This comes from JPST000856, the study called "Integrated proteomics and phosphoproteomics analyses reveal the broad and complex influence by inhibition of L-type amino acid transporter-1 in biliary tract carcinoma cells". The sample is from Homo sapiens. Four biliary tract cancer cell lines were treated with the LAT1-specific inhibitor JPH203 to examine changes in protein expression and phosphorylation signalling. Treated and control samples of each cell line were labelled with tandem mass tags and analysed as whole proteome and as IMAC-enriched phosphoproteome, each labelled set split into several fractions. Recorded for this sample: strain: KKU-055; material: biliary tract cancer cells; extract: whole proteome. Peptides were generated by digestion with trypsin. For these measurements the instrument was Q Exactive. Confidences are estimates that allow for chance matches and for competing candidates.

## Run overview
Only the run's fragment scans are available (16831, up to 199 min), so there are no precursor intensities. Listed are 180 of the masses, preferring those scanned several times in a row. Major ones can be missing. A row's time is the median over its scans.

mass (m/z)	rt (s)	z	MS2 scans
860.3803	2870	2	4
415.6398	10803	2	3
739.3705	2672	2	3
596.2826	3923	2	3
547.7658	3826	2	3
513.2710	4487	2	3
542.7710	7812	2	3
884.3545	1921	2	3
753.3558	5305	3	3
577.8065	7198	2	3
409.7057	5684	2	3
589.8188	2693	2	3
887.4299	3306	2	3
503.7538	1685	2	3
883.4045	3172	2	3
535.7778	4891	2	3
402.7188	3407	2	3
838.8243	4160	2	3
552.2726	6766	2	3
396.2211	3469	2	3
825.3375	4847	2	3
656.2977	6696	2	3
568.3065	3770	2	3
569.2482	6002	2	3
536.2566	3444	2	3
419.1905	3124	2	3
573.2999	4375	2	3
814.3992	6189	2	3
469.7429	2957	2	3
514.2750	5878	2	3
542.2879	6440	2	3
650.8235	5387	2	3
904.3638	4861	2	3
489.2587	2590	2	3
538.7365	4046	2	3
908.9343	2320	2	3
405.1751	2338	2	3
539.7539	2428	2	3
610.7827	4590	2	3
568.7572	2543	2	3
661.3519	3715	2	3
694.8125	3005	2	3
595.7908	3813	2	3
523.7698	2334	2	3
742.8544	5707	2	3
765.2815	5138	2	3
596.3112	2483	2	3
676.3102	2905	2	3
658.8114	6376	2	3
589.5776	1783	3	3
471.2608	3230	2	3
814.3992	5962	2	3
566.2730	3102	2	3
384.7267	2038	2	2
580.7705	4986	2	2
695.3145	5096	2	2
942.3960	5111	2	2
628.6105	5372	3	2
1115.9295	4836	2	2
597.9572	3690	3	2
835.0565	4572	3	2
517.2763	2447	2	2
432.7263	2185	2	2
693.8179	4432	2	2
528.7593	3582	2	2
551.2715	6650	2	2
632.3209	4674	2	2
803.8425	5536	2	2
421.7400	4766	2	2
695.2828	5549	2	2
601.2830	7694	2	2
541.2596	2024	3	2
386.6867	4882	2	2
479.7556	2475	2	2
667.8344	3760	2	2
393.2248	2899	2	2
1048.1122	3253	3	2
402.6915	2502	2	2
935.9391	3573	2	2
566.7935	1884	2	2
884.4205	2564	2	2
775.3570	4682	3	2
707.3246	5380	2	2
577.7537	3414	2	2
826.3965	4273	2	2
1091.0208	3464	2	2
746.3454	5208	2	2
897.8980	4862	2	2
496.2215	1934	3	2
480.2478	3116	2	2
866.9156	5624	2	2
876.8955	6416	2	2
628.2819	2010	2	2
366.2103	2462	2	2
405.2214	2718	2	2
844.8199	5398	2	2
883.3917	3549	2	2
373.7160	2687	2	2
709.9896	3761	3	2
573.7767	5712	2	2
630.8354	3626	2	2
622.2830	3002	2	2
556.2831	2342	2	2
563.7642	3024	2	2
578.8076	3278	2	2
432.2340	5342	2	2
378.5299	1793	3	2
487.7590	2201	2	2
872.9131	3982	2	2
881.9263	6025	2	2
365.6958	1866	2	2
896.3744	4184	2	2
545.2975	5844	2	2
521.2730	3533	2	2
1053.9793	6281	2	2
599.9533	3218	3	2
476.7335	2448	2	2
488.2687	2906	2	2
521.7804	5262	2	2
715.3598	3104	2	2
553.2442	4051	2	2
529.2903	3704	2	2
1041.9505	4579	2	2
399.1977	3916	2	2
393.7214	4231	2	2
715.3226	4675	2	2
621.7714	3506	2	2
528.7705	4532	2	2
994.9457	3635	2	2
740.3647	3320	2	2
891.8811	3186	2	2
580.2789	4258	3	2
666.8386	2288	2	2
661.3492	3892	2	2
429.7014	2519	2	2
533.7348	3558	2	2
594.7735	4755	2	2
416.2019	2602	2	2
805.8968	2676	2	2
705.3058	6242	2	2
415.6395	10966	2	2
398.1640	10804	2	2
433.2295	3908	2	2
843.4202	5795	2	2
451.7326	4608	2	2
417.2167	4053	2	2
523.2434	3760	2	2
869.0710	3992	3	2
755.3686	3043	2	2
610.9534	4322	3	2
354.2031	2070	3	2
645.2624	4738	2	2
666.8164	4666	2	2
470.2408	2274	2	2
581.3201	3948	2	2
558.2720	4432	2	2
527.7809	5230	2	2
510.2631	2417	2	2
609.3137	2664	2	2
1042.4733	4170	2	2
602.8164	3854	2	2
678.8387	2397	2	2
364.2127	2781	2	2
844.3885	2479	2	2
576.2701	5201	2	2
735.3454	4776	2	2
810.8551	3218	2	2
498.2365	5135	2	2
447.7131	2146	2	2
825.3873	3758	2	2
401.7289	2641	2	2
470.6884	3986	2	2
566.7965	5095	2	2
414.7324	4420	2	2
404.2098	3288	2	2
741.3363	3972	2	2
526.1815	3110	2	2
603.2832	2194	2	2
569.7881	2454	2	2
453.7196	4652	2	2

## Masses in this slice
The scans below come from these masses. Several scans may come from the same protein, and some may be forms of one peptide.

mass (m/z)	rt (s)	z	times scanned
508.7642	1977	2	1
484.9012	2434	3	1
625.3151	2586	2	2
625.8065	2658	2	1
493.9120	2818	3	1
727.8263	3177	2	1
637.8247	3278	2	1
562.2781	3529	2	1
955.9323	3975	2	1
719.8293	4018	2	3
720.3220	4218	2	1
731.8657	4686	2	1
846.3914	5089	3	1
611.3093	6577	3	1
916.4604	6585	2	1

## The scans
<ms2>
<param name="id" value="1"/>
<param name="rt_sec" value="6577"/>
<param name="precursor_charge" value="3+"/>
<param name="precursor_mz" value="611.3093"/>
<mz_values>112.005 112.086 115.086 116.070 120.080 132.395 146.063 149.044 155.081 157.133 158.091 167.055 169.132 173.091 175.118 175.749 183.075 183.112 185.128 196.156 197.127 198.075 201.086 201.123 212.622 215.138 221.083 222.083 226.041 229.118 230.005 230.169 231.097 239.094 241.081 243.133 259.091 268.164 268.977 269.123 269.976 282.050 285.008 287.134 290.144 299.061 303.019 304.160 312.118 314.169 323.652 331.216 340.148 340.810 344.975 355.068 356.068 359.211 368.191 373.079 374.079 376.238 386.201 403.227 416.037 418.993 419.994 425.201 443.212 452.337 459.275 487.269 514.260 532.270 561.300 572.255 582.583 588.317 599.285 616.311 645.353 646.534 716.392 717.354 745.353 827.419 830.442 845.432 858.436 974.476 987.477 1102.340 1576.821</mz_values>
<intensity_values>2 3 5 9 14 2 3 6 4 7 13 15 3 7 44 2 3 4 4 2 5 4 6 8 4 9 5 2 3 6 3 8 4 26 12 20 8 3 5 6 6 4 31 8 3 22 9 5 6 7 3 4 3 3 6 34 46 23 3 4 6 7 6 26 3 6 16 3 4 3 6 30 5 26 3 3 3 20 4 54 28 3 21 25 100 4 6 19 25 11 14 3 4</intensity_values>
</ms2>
Ion assignments: 745.353 = b4; 616.311 = b3; 175.118 = y1; 487.269 = b2; 645.353 = y5; 403.227 = y3; 532.270 = y4; 858.436 = b5; 717.354 = a4; 359.211 = b1; 716.392 = y6; 588.317 = a3; 243.133 = int(EL); 845.432 = y7; 987.477 = b6; 158.091 = y1-17; 241.081 = int(EE-18); 974.476 = y8; 215.138 = int(EL-28); 230.169 = whole tag; 287.134 = y2-17; 259.091 = int(EE); 201.123 = int(EV-28); 173.091 = int(EA-28); 157.133 = int(AL-28); 314.169 = int(EAL); 229.118 = int(EV); 386.201 = y3-17; 201.086 = int(EA); 830.442 = a5; 459.275 = a2; 304.160 = y2; 514.260 = y4-18; 827.419 = y7-18; 331.216 = a1; 231.097 = int(EE-28); 599.285 = b3-17; 185.128 = int(AL); 443.212 = int(LEEA); 183.075 = int(EA-18); 112.086 = immonium R-17
Assignment: (tmt)-EQEELEEALEVER (prob. 99%)
Protein: CDK-activating kinase assembly factor MAT1 (MNAT1, P51948)

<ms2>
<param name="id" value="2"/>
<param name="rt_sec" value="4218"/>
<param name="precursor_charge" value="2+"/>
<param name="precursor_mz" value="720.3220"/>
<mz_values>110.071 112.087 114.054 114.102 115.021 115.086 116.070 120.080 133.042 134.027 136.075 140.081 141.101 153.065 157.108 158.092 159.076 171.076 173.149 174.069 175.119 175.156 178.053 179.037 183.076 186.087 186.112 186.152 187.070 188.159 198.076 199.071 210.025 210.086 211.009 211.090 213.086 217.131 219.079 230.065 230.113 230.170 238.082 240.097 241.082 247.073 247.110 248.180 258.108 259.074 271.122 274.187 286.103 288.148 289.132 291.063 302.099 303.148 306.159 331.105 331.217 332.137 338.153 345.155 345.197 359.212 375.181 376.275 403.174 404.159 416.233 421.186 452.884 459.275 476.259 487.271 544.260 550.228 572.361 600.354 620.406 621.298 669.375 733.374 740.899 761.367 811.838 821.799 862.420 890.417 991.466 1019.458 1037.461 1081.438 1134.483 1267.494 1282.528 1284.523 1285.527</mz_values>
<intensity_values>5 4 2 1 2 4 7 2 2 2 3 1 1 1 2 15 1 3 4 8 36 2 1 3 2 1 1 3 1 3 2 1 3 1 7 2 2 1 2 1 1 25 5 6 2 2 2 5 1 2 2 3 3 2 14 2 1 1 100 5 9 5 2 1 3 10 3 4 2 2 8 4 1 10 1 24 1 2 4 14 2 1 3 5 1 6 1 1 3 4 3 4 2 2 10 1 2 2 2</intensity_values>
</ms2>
Ion assignments: 306.159 = y2; 175.119 = y1; 230.170 = whole tag; 158.092 = y1-17; 289.132 = y2-17; 1134.483 = b7; 761.367 = b4; 733.374 = a4; 112.087 = immonium R-17; 890.417 = b5; 421.186 = y3; 1019.458 = b6; 862.420 = a5; 991.466 = a6; 404.159 = y3-17; 157.108 = y1-18; 133.042 = immonium C(cam); 550.228 = y4; 288.148 = y2-18; 403.174 = y3-18
Assignment: (tmt)-C(cam)IQ(deam)EEEDMR (prob. 95%)
Protein: Protein SLFN14 (SLFN14, P0C7P3)

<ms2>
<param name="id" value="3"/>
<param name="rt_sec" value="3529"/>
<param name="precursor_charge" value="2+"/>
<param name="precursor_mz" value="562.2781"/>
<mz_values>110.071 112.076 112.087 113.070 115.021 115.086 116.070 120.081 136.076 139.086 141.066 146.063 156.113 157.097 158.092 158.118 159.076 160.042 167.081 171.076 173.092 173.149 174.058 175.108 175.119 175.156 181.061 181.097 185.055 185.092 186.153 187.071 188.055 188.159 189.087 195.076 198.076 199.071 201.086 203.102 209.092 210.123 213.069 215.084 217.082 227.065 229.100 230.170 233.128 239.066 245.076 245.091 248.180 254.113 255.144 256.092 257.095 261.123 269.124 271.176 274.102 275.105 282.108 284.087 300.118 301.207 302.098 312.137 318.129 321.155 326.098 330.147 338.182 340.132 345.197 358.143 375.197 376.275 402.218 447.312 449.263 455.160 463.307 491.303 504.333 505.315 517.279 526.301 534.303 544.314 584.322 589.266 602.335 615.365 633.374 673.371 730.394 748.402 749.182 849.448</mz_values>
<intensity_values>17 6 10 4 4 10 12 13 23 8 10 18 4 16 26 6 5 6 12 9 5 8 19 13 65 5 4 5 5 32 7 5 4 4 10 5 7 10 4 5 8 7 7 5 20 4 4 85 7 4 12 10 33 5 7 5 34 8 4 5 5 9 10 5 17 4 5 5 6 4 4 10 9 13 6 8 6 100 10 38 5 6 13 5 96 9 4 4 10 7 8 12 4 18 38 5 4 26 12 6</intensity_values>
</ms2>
Ion assignments: 376.275 = y1; 504.333 = y3; 230.170 = whole tag; 633.374 = y4; 447.312 = y2; 257.095 = b2-18; 748.402 = y5; 174.058 = b1; 146.063 = a1; 615.365 = y4-18; 300.118 = int(TTD-18); 275.105 = b2; 358.143 = b3-18; 318.129 = int(TTD); 849.448 = y6; 284.087 = int(DEG-18); 302.098 = int(DEG); 730.394 = y5-18
Assignment: (ac)-MTTDEGAK(tmt) (prob. 99%)
Protein: Peptidyl-prolyl cis-trans isomerase FKBP5 (FKBP5, Q13451)

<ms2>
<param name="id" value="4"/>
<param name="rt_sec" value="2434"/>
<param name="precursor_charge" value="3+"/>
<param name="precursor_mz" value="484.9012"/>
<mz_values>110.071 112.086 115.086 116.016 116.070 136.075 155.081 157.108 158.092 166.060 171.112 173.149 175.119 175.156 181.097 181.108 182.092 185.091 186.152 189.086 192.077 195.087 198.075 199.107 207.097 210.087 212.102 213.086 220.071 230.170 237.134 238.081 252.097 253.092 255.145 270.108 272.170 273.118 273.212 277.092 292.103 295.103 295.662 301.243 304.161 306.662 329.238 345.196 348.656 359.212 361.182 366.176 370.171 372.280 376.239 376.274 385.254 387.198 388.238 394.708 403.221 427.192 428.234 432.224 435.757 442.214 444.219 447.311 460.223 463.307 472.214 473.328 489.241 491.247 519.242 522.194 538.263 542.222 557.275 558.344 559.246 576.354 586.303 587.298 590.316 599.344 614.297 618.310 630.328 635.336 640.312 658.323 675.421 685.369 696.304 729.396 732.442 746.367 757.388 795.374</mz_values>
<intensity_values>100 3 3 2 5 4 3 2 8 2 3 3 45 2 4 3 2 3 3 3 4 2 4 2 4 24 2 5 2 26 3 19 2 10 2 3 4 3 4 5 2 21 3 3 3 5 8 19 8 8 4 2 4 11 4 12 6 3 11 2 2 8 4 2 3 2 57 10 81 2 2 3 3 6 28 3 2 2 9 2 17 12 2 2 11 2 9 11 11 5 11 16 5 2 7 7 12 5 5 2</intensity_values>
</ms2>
Ion assignments: 110.071 = immonium H; 460.223 = b2; 444.219 = y4; 175.119 = y1; 230.170 = whole tag; 345.196 = b1; 559.246 = y5; 658.323 = b4; 630.328 = a4; 640.312 = b4-18; 253.092 = int(HD); 557.275 = b3; 158.092 = y1-17; 348.656 = y6^2; 427.192 = y4-17; 696.304 = y6; 729.396 = a5; 213.086 = int(DP); 757.388 = b5; 370.171 = y3-17; 181.097 = int(PT-18); 387.198 = y3; 171.112 = int(PT-28); 112.086 = immonium R-17; 237.134 = int(VH); 185.091 = int(DP-28); 270.108 = int(DGP); 155.081 = int(GP); 273.118 = y2-17; 442.214 = b2-18; 542.222 = y5-17; 795.374 = y7; 432.224 = a2; 199.107 = int(PT); 157.108 = y1-18
Assignment: (tmt)-DDPTVHDGPDR (prob. 99%)
Protein: Inositol hexakisphosphate kinase 1 (IP6K1, Q92551)

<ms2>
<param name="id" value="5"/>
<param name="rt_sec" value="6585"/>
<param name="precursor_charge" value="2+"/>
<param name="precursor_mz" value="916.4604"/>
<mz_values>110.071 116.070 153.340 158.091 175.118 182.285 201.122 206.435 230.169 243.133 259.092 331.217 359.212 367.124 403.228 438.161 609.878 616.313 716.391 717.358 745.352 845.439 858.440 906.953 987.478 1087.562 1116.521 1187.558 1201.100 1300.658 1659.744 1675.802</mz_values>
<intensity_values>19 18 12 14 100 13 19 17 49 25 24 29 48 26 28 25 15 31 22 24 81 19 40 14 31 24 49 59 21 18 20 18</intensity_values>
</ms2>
The same neutral mass as scan 1, in a different charge state and at about the same time. Recurring here: that scan's b3, b4, b5, b6, y1, y3, y6 and y7.
Ion assignments: 175.118 = y1; 745.352 = b4; 1187.558 = b8; 230.169 = whole tag; 1116.521 = b7; 359.212 = b1; 858.440 = b5; 987.478 = b6; 616.313 = b3; 331.217 = a1; 403.228 = y3; 243.133 = int(EL); 717.358 = a4; 1087.562 = y9; 259.092 = int(EE); 716.391 = y6; 845.439 = y7; 1300.658 = b9; 158.091 = y1-17
Assignment: (tmt)-EQEELEEALEVER (prob. 99%)
Protein: CDK-activating kinase assembly factor MAT1 (MNAT1, P51948)

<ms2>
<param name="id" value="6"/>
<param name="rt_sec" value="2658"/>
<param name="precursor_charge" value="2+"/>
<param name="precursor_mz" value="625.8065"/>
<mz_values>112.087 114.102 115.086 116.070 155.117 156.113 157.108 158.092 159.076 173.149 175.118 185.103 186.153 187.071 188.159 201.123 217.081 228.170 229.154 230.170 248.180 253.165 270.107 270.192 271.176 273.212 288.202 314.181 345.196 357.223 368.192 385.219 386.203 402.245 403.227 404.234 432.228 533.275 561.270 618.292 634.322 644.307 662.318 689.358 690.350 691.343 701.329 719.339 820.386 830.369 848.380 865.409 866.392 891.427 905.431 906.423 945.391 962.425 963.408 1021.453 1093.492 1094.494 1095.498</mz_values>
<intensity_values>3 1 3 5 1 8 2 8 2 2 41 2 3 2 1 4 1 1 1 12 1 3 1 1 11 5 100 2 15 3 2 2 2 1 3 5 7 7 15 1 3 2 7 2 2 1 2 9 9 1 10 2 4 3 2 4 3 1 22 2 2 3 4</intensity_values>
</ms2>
Ion assignments: 288.202 = y2; 175.118 = y1; 963.408 = b7; 561.270 = b3; 345.196 = b1; 230.170 = whole tag; 271.176 = y2-17; 848.380 = b6; 719.339 = b5; 820.386 = a6; 158.092 = y1-17; 662.318 = b4; 432.228 = b2; 533.275 = a3; 404.234 = a2; 634.322 = a4; 403.227 = y3; 112.087 = immonium R-17; 945.391 = b7-18; 386.203 = y3-17; 385.219 = y3-18; 701.329 = b5-18; 157.108 = y1-18; 187.071 = int(GE); 159.076 = int(TG); 644.307 = b4-18; 830.369 = b6-18; 270.192 = y2-18; 217.081 = int(SE); 691.343 = a5
Assignment: (tmt)-DSETGEN(deam)IR (prob. 99%)
Protein: Stress-70 protein, mitochondrial (HSPA9, P38646)

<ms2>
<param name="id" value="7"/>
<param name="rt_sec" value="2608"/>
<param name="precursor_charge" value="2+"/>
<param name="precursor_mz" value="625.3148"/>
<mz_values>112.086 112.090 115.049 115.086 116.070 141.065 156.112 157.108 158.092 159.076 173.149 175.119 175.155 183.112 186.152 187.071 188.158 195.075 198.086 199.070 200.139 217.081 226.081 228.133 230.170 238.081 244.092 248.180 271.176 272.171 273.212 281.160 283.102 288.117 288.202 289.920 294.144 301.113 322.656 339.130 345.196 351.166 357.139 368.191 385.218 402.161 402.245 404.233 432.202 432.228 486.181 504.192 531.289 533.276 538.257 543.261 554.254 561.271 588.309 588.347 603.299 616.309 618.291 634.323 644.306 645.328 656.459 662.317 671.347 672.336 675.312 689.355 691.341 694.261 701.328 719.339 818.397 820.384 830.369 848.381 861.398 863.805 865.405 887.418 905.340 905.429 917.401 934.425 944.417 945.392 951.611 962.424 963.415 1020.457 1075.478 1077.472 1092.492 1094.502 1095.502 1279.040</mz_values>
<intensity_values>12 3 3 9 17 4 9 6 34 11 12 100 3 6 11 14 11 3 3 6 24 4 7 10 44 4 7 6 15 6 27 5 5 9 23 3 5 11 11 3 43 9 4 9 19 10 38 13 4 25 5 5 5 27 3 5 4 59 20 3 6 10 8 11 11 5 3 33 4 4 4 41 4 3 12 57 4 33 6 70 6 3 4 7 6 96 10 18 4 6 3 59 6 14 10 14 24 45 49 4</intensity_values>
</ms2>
Against scan 6, this peptide measures about 0.98 Da lighter. The peaks in common include that scan's b1, b2, b3, b4, b5, b6, y1 and y2. Shifted by that mass: scan 6's b7 to 962.424, y3 to 402.245.
Ion assignments: 175.119 = y1; 905.429 = y8; 848.381 = b6; 962.424 = b7; 561.271 = b3; 719.339 = b5; 230.170 = whole tag; 345.196 = b1; 689.355 = y6; 402.245 = y3; 158.092 = y1-17; 662.317 = b4; 820.384 = a6; 533.276 = a3; 432.228 = b2; 200.139 = int(NI-28); 288.202 = y2; 588.309 = y5; 385.218 = y3-17; 934.425 = a7; 271.176 = y2-17; 187.071 = int(GE); 404.233 = a2; 701.328 = b5-18; 112.086 = immonium R-17; 634.323 = a4; 301.113 = int(GEN); 159.076 = int(TG); 644.306 = b4-18; 228.133 = int(NI); 616.309 = precursor-18^2; 402.161 = int(TGEN); 288.117 = int(ETG); 226.081 = int(EN-18); 244.092 = int(EN); 887.418 = y8-18; 157.108 = y1-18; 199.070 = int(SE-18); 945.392 = b7-17; 830.369 = b6-18; 283.102 = int(GEN-18); 543.261 = b3-18; 531.289 = y4; 818.397 = y7; 672.336 = y6-17; 217.081 = int(SE); 944.417 = b7-18; 671.347 = y6-18; 691.341 = a5; 141.065 = int(TG-18)
Assignment: (tmt)-DSETGENIR (prob. 99%)
Protein: Stress-70 protein, mitochondrial (HSPA9, P38646)

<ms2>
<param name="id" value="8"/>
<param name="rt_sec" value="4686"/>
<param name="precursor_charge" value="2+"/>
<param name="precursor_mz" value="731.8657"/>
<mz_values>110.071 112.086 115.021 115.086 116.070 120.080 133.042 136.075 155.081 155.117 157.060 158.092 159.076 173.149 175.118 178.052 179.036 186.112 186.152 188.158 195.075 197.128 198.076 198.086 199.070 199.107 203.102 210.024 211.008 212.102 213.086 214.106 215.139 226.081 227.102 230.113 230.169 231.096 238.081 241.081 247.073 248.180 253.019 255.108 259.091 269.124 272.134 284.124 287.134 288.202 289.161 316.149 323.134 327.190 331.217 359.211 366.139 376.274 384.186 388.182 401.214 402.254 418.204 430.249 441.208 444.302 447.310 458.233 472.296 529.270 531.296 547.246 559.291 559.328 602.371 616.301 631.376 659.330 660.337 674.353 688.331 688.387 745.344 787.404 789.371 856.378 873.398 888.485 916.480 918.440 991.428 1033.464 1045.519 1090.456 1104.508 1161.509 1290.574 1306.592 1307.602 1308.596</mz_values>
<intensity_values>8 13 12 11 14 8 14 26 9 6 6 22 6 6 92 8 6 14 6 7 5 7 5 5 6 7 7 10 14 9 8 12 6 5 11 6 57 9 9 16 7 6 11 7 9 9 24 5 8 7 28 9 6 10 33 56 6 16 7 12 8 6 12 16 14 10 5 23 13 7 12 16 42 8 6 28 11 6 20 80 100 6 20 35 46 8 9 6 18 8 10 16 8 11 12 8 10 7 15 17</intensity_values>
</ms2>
Ion assignments: 175.118 = y1; 674.353 = b4; 230.169 = whole tag; 359.211 = b1; 789.371 = y6; 331.217 = a1; 289.161 = y2; 272.134 = y2-17; 158.092 = y1-17; 916.480 = b6; 547.246 = y4; 472.296 = b2; 112.086 = immonium R-17; 418.204 = y3; 1104.508 = y9; 991.428 = y8; 444.302 = a2; 316.149 = int(LSD); 1045.519 = b7; 559.328 = b3; 888.485 = a6
Assignment: (tmt)-ELSDLEEENR (prob. 99%)
Protein: Cytospin-B (SPECC1, Q5M775)
Probable second peptide in the scan: (tmt)-EAEEVMDAGC(cam)QESAGPER [z=3] - 401.214 = y3; 430.249 = b2; 458.233 = y4; 529.270 = y5; 559.291 = b3; 616.301 = y6; 688.331 = b4; 745.344 = y7; 787.404 = b5; 873.398 = y8; 918.440 = b6; 1033.464 = b7; 1090.456 = y10

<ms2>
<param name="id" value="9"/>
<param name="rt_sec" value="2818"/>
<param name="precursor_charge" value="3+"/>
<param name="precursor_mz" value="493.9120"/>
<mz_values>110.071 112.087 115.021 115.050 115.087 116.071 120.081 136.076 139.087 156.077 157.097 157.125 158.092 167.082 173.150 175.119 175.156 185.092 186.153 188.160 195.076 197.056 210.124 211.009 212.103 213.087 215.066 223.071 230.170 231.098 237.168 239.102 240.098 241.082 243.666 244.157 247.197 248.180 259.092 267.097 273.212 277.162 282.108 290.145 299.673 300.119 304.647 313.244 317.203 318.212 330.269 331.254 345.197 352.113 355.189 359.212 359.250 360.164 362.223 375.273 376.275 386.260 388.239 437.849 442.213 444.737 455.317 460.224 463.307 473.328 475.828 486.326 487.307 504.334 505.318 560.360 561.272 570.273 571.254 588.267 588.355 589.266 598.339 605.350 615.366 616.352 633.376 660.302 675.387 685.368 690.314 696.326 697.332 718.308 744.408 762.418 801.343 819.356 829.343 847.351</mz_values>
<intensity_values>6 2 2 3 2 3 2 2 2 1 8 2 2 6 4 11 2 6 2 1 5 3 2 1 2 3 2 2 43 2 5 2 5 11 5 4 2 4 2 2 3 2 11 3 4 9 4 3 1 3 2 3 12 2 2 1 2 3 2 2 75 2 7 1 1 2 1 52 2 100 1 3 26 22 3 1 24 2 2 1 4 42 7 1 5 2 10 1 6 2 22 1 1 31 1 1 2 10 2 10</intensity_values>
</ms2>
Ion assignments: 376.275 = y1; 460.224 = b2; 230.170 = whole tag; 589.266 = b3; 718.308 = b4; 487.307 = y2-17; 561.272 = a3; 504.334 = y2; 690.314 = a4; 345.197 = b1; 241.082 = int(EE-18); 633.376 = y3; 847.351 = b5; 819.356 = a5; 615.366 = y3-18; 244.157 = y2-17^2; 486.326 = y2-18; 359.250 = y1-17; 571.254 = b3-18; 259.092 = int(EE); 616.352 = y3-17; 231.098 = int(EE-28); 829.343 = b5-18; 762.418 = y4; 744.408 = y4-18; 317.203 = a1; 442.213 = b2-18
Assignment: (tmt)-DDEEEEQK(tmt) (prob. 99%)
Protein: Beta-catenin-like protein 1 (CTNNBL1, Q8WYA6)

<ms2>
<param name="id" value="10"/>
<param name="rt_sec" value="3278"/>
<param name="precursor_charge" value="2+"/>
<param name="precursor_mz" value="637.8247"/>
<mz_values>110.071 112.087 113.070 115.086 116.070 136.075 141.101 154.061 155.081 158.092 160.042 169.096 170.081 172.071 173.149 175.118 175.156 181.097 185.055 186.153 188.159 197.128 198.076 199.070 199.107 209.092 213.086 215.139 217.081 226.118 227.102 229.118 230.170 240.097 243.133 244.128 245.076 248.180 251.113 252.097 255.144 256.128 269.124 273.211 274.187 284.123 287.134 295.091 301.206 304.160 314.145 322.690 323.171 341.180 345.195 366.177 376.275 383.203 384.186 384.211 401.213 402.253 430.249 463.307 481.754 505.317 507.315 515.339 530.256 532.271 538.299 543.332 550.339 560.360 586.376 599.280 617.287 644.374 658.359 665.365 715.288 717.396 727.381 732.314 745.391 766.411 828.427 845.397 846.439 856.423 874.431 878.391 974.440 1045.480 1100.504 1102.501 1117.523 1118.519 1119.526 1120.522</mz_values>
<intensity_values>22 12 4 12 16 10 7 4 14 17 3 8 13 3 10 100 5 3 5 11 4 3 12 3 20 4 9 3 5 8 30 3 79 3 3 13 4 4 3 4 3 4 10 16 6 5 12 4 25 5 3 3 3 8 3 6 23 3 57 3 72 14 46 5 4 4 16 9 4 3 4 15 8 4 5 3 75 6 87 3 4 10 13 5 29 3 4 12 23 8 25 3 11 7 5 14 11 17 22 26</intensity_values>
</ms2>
Ion assignments: 175.118 = y1; 658.359 = b4; 230.170 = whole tag; 617.287 = y5; 401.213 = y3; 384.186 = y3-17; 430.249 = b2; 227.102 = int(EP); 745.391 = b5; 301.206 = b1; 874.431 = b6; 846.439 = a6; 199.107 = int(EP-28); 158.092 = y1-17; 273.211 = a1; 543.332 = b3; 402.253 = a2; 727.381 = b5-18; 287.134 = y2-17; 112.087 = immonium R-17; 845.397 = y7; 974.440 = y8; 717.396 = a5; 515.339 = a3; 856.423 = b6-18; 217.081 = int(SE); 304.160 = y2; 732.314 = y6; 715.288 = y6-17; 530.256 = y4; 209.092 = int(EP-18); 383.203 = y3-18; 229.118 = int(LD); 599.280 = y5-18; 243.133 = int(EL); 215.139 = int(EL-28); 199.070 = int(SE-18)
Assignment: (tmt)-AELDSEPER (prob. 99%)
Protein: SH3 domain-binding protein 4 (SH3BP4, Q9P0V3)

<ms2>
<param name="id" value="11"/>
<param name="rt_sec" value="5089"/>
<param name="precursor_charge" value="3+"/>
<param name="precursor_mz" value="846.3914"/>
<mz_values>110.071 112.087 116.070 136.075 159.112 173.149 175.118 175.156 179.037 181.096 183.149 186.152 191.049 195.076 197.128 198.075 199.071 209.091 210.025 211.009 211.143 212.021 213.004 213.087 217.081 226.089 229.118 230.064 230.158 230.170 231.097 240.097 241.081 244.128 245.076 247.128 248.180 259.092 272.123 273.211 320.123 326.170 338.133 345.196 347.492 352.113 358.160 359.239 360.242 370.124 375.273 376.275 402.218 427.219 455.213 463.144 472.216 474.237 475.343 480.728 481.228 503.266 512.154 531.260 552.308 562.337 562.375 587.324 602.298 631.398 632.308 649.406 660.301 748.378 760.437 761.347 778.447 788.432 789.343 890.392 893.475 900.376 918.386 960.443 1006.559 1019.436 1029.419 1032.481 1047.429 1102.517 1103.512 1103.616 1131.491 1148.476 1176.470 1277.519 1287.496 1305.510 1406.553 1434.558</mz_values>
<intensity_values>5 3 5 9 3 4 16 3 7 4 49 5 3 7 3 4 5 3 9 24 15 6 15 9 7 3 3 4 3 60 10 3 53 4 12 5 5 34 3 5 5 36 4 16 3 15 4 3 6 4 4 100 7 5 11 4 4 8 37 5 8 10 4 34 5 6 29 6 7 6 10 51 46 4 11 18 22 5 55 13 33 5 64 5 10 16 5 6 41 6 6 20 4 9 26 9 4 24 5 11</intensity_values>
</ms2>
Ion assignments: 376.275 = y1; 918.386 = b6; 230.170 = whole tag; 789.343 = b5; 241.081 = int(EE-18); 649.406 = y4; 183.149 = int(PL-28); 660.301 = b4; 1047.429 = b7; 475.343 = y2; 326.170 = int(PLD); 259.092 = int(EE); 531.260 = b3; 893.475 = y6; 562.375 = y3; 1176.470 = b8; 1305.510 = b9; 778.447 = y5; 1103.616 = y8; 761.347 = a5; 1019.436 = a7; 345.196 = b1; 211.143 = int(PL); 890.392 = a6; 245.076 = int(DE); 455.213 = int(EPLD); 760.437 = y5-18; 1434.558 = b10; 231.097 = int(EE-28); 632.308 = a4; 503.266 = a3; 1006.559 = y7; 1277.519 = a9; 1148.476 = a8; 217.081 = int(ES); 402.218 = b2; 631.398 = y4-18; 1406.553 = a10; 552.308 = y8^2; 1029.419 = b7-18; 900.376 = b6-18; 199.071 = int(ES-18); 1287.496 = b9-18; 358.160 = int(LDE); 229.118 = int(LD)
Assignment: (tmt)-DGEEEEEEEEPLDESSVK(tmt) (prob. 99%)
Protein: Beta-catenin-like protein 1 (CTNNBL1, Q8WYA6)

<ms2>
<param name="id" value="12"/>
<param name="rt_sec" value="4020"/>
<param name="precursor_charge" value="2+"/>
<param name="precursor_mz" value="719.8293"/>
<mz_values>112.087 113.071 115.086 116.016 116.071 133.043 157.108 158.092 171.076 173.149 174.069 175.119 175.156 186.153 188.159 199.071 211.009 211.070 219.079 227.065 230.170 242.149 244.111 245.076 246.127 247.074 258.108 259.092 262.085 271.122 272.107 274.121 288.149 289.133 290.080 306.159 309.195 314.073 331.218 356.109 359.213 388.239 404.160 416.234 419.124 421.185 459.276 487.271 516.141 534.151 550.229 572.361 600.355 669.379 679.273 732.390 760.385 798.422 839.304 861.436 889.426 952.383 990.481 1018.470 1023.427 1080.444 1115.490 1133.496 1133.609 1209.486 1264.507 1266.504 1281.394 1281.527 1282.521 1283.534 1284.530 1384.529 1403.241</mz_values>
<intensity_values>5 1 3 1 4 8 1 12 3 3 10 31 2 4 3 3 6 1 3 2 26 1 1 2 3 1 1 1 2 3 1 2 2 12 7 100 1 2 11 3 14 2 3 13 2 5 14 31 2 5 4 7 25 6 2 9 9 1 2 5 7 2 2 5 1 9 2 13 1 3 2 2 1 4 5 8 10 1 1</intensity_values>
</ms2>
Compared with scan 2, the neutral mass is about 0.99 Da lighter. Recurring here: scan 2's y1, y2, y3 and y4. Moved by the same mass: scan 2's b4 to 760.385, b5 to 889.426, b6 to 1018.470, b7 to 1133.496.
Ion assignments: 306.159 = y2; 175.119 = y1; 230.170 = whole tag; 1133.496 = b7; 289.133 = y2-17; 158.092 = y1-17; 760.385 = b4; 732.390 = a4; 133.043 = immonium C(cam); 889.426 = b5; 861.436 = a5; 421.185 = y3; 112.087 = immonium R-17; 1018.470 = b6; 550.229 = y4; 404.160 = y3-17; 288.149 = y2-18; 990.481 = a6; 679.273 = y5; 1115.490 = b7-18; 157.108 = y1-18
Assignment: (tmt)-C(cam)IQEEEDMR (prob. 99%)
Protein: Protein SLFN14 (SLFN14, P0C7P3)

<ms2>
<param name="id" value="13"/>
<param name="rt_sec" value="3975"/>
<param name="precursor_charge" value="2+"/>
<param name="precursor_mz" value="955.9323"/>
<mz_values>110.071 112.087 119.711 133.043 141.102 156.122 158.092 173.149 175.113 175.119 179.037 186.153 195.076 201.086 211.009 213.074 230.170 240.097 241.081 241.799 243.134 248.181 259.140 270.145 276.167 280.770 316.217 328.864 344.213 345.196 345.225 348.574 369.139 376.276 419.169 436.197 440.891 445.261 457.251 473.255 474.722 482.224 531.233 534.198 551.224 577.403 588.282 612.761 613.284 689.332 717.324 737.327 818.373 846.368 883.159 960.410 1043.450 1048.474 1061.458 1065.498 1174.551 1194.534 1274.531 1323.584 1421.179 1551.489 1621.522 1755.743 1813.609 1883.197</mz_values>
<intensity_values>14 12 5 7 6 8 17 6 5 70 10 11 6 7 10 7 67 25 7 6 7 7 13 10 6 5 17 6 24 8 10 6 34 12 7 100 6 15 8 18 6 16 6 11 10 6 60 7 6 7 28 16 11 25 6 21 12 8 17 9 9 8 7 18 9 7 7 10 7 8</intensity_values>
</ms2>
Ion assignments: 436.197 = y3; 175.119 = y1; 230.170 = whole tag; 588.282 = b3; 717.324 = b4; 846.368 = b5; 344.213 = b1; 960.410 = b6; 1323.584 = y11; 473.255 = b2; 1061.458 = b7; 316.217 = a1; 158.092 = y1-17; 737.327 = y6; 445.261 = a2; 259.140 = y2-17; 112.087 = immonium R-17; 1043.450 = b7-18; 818.373 = a5; 534.198 = y4-17; 551.224 = y4; 1174.551 = b8; 1065.498 = y9; 1194.534 = y10; 1048.474 = y9-17; 133.043 = immonium C(cam); 689.332 = a4; 419.169 = y3-17; 276.167 = y2
Assignment: (tmt)-NEDEENTLSVDC(cam)TR (prob. 99%)
Protein: Cell division control protein 45 homolog (CDC45, O75419)

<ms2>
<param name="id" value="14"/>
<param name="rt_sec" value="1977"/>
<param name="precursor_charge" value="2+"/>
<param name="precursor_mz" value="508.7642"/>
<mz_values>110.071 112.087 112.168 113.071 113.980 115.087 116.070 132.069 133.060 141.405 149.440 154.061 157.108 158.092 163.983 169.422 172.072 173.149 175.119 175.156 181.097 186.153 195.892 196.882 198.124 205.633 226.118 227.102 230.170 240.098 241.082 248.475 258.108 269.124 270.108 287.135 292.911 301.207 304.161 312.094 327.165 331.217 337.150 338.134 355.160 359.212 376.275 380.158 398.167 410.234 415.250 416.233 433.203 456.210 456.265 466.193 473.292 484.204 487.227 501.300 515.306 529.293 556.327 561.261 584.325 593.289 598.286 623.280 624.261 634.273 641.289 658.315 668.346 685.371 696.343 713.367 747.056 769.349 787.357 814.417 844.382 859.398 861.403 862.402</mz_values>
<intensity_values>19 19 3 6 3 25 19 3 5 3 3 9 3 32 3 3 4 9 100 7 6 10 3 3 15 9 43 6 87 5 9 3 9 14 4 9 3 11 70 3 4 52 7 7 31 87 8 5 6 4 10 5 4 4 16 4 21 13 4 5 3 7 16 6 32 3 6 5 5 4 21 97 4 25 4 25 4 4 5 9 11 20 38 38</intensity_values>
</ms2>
Ion assignments: 175.119 = y1; 658.315 = y6; 230.170 = whole tag; 359.212 = b1; 304.161 = y2; 331.217 = a1; 226.118 = int(PGA); 584.325 = b4; 158.092 = y1-17; 355.160 = int(PGAE); 685.371 = a5; 713.367 = b5; 641.289 = y6-17; 112.087 = immonium R-17; 556.327 = a4; 456.265 = b2; 484.204 = int(PGAEE); 287.135 = y2-17; 258.108 = int(GAE); 561.261 = y5; 240.098 = int(GAE-18); 433.203 = y3; 157.108 = y1-18
Assignment: (tmt)-EPGAEER (prob. 35%)

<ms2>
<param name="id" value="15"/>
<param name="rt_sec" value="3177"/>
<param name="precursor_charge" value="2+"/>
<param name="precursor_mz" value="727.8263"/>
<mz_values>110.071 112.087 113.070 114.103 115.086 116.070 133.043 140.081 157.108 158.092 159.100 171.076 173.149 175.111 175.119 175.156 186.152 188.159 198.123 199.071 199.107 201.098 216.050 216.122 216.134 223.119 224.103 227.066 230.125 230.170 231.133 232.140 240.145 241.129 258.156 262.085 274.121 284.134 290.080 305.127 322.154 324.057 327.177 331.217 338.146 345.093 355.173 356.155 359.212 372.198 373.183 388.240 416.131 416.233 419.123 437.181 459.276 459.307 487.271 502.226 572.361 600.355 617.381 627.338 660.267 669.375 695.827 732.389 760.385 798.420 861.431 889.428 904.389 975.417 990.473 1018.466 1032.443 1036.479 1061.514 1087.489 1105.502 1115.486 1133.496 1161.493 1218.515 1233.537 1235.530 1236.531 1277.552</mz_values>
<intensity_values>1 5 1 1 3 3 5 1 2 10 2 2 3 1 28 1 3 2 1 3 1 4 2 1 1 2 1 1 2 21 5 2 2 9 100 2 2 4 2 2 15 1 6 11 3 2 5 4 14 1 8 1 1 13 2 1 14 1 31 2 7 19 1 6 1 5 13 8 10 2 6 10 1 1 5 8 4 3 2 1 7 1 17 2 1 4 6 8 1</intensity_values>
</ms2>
Compared with scan 12, this peptide measures about 15.99 Da heavier. Shared peaks include that scan's b4, b5, b6, b7 and y1. Moved by the same mass: scan 12's y2 to 322.154, y3 to 437.181.
Ion assignments: 258.156 = y2-64; 175.119 = y1; 230.170 = whole tag; 1133.496 = b7; 322.154 = y2; 695.827 = precursor-64^2; 158.092 = y1-17; 760.385 = b4; 889.428 = b5; 1018.466 = b6; 732.389 = a4; 373.183 = y3-64; 1105.502 = a7; 861.431 = a5; 112.087 = immonium R-17; 133.043 = immonium C(cam); 990.473 = a6; 157.108 = y1-18; 502.226 = y4-64; 305.127 = y2-17; 1115.486 = b7-18; 437.181 = y3
Assignment: (tmt)-C(cam)IQEEEDM(ox)R (prob. 98%)
Protein: Protein SLFN14 (SLFN14, P0C7P3)

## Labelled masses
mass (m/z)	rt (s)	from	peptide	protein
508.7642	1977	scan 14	(tmt)-EPGAEER (only a guess)	-
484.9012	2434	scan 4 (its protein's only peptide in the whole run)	(tmt)-DDPTVHDGPDR	IP6K1 (rests on one peptide)
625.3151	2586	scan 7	(tmt)-DSETGENIR	HSPA9
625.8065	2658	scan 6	(tmt)-DSETGEN(deam)IR	HSPA9
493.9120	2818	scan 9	(tmt)-DDEEEEQK(tmt)	CTNNBL1
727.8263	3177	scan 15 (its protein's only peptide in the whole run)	(tmt)-C(cam)IQEEEDM(ox)R	SLFN14 (rests on one peptide)
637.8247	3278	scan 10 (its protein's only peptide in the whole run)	(tmt)-AELDSEPER	SH3BP4 (rests on one peptide)
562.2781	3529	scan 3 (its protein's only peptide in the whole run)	(ac)-MTTDEGAK(tmt)	FKBP5 (rests on one peptide)
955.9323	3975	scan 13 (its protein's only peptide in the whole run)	(tmt)-NEDEENTLSVDC(cam)TR	CDC45 (rests on one peptide)
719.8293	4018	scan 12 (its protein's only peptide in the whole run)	(tmt)-C(cam)IQEEEDMR	SLFN14 (rests on one peptide)
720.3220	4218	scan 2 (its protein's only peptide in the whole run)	(tmt)-C(cam)IQ(deam)EEEDMR	SLFN14 (rests on one peptide)
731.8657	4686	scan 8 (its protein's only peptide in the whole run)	(tmt)-ELSDLEEENR	SPECC1 (rests on one peptide)
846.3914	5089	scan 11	(tmt)-DGEEEEEEEEPLDESSVK(tmt)	CTNNBL1
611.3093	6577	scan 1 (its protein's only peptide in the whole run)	(tmt)-EQEELEEALEVER	MNAT1 (rests on one peptide)
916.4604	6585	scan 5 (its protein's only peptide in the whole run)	(tmt)-EQEELEEALEVER	MNAT1 (rests on one peptide)

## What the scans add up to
- Scans 9 and 11: 2 peptides of Beta-catenin-like protein 1 (CTNNBL1, Q8WYA6). These scans cover residues 20-27 and 66-83 of its 563 residues.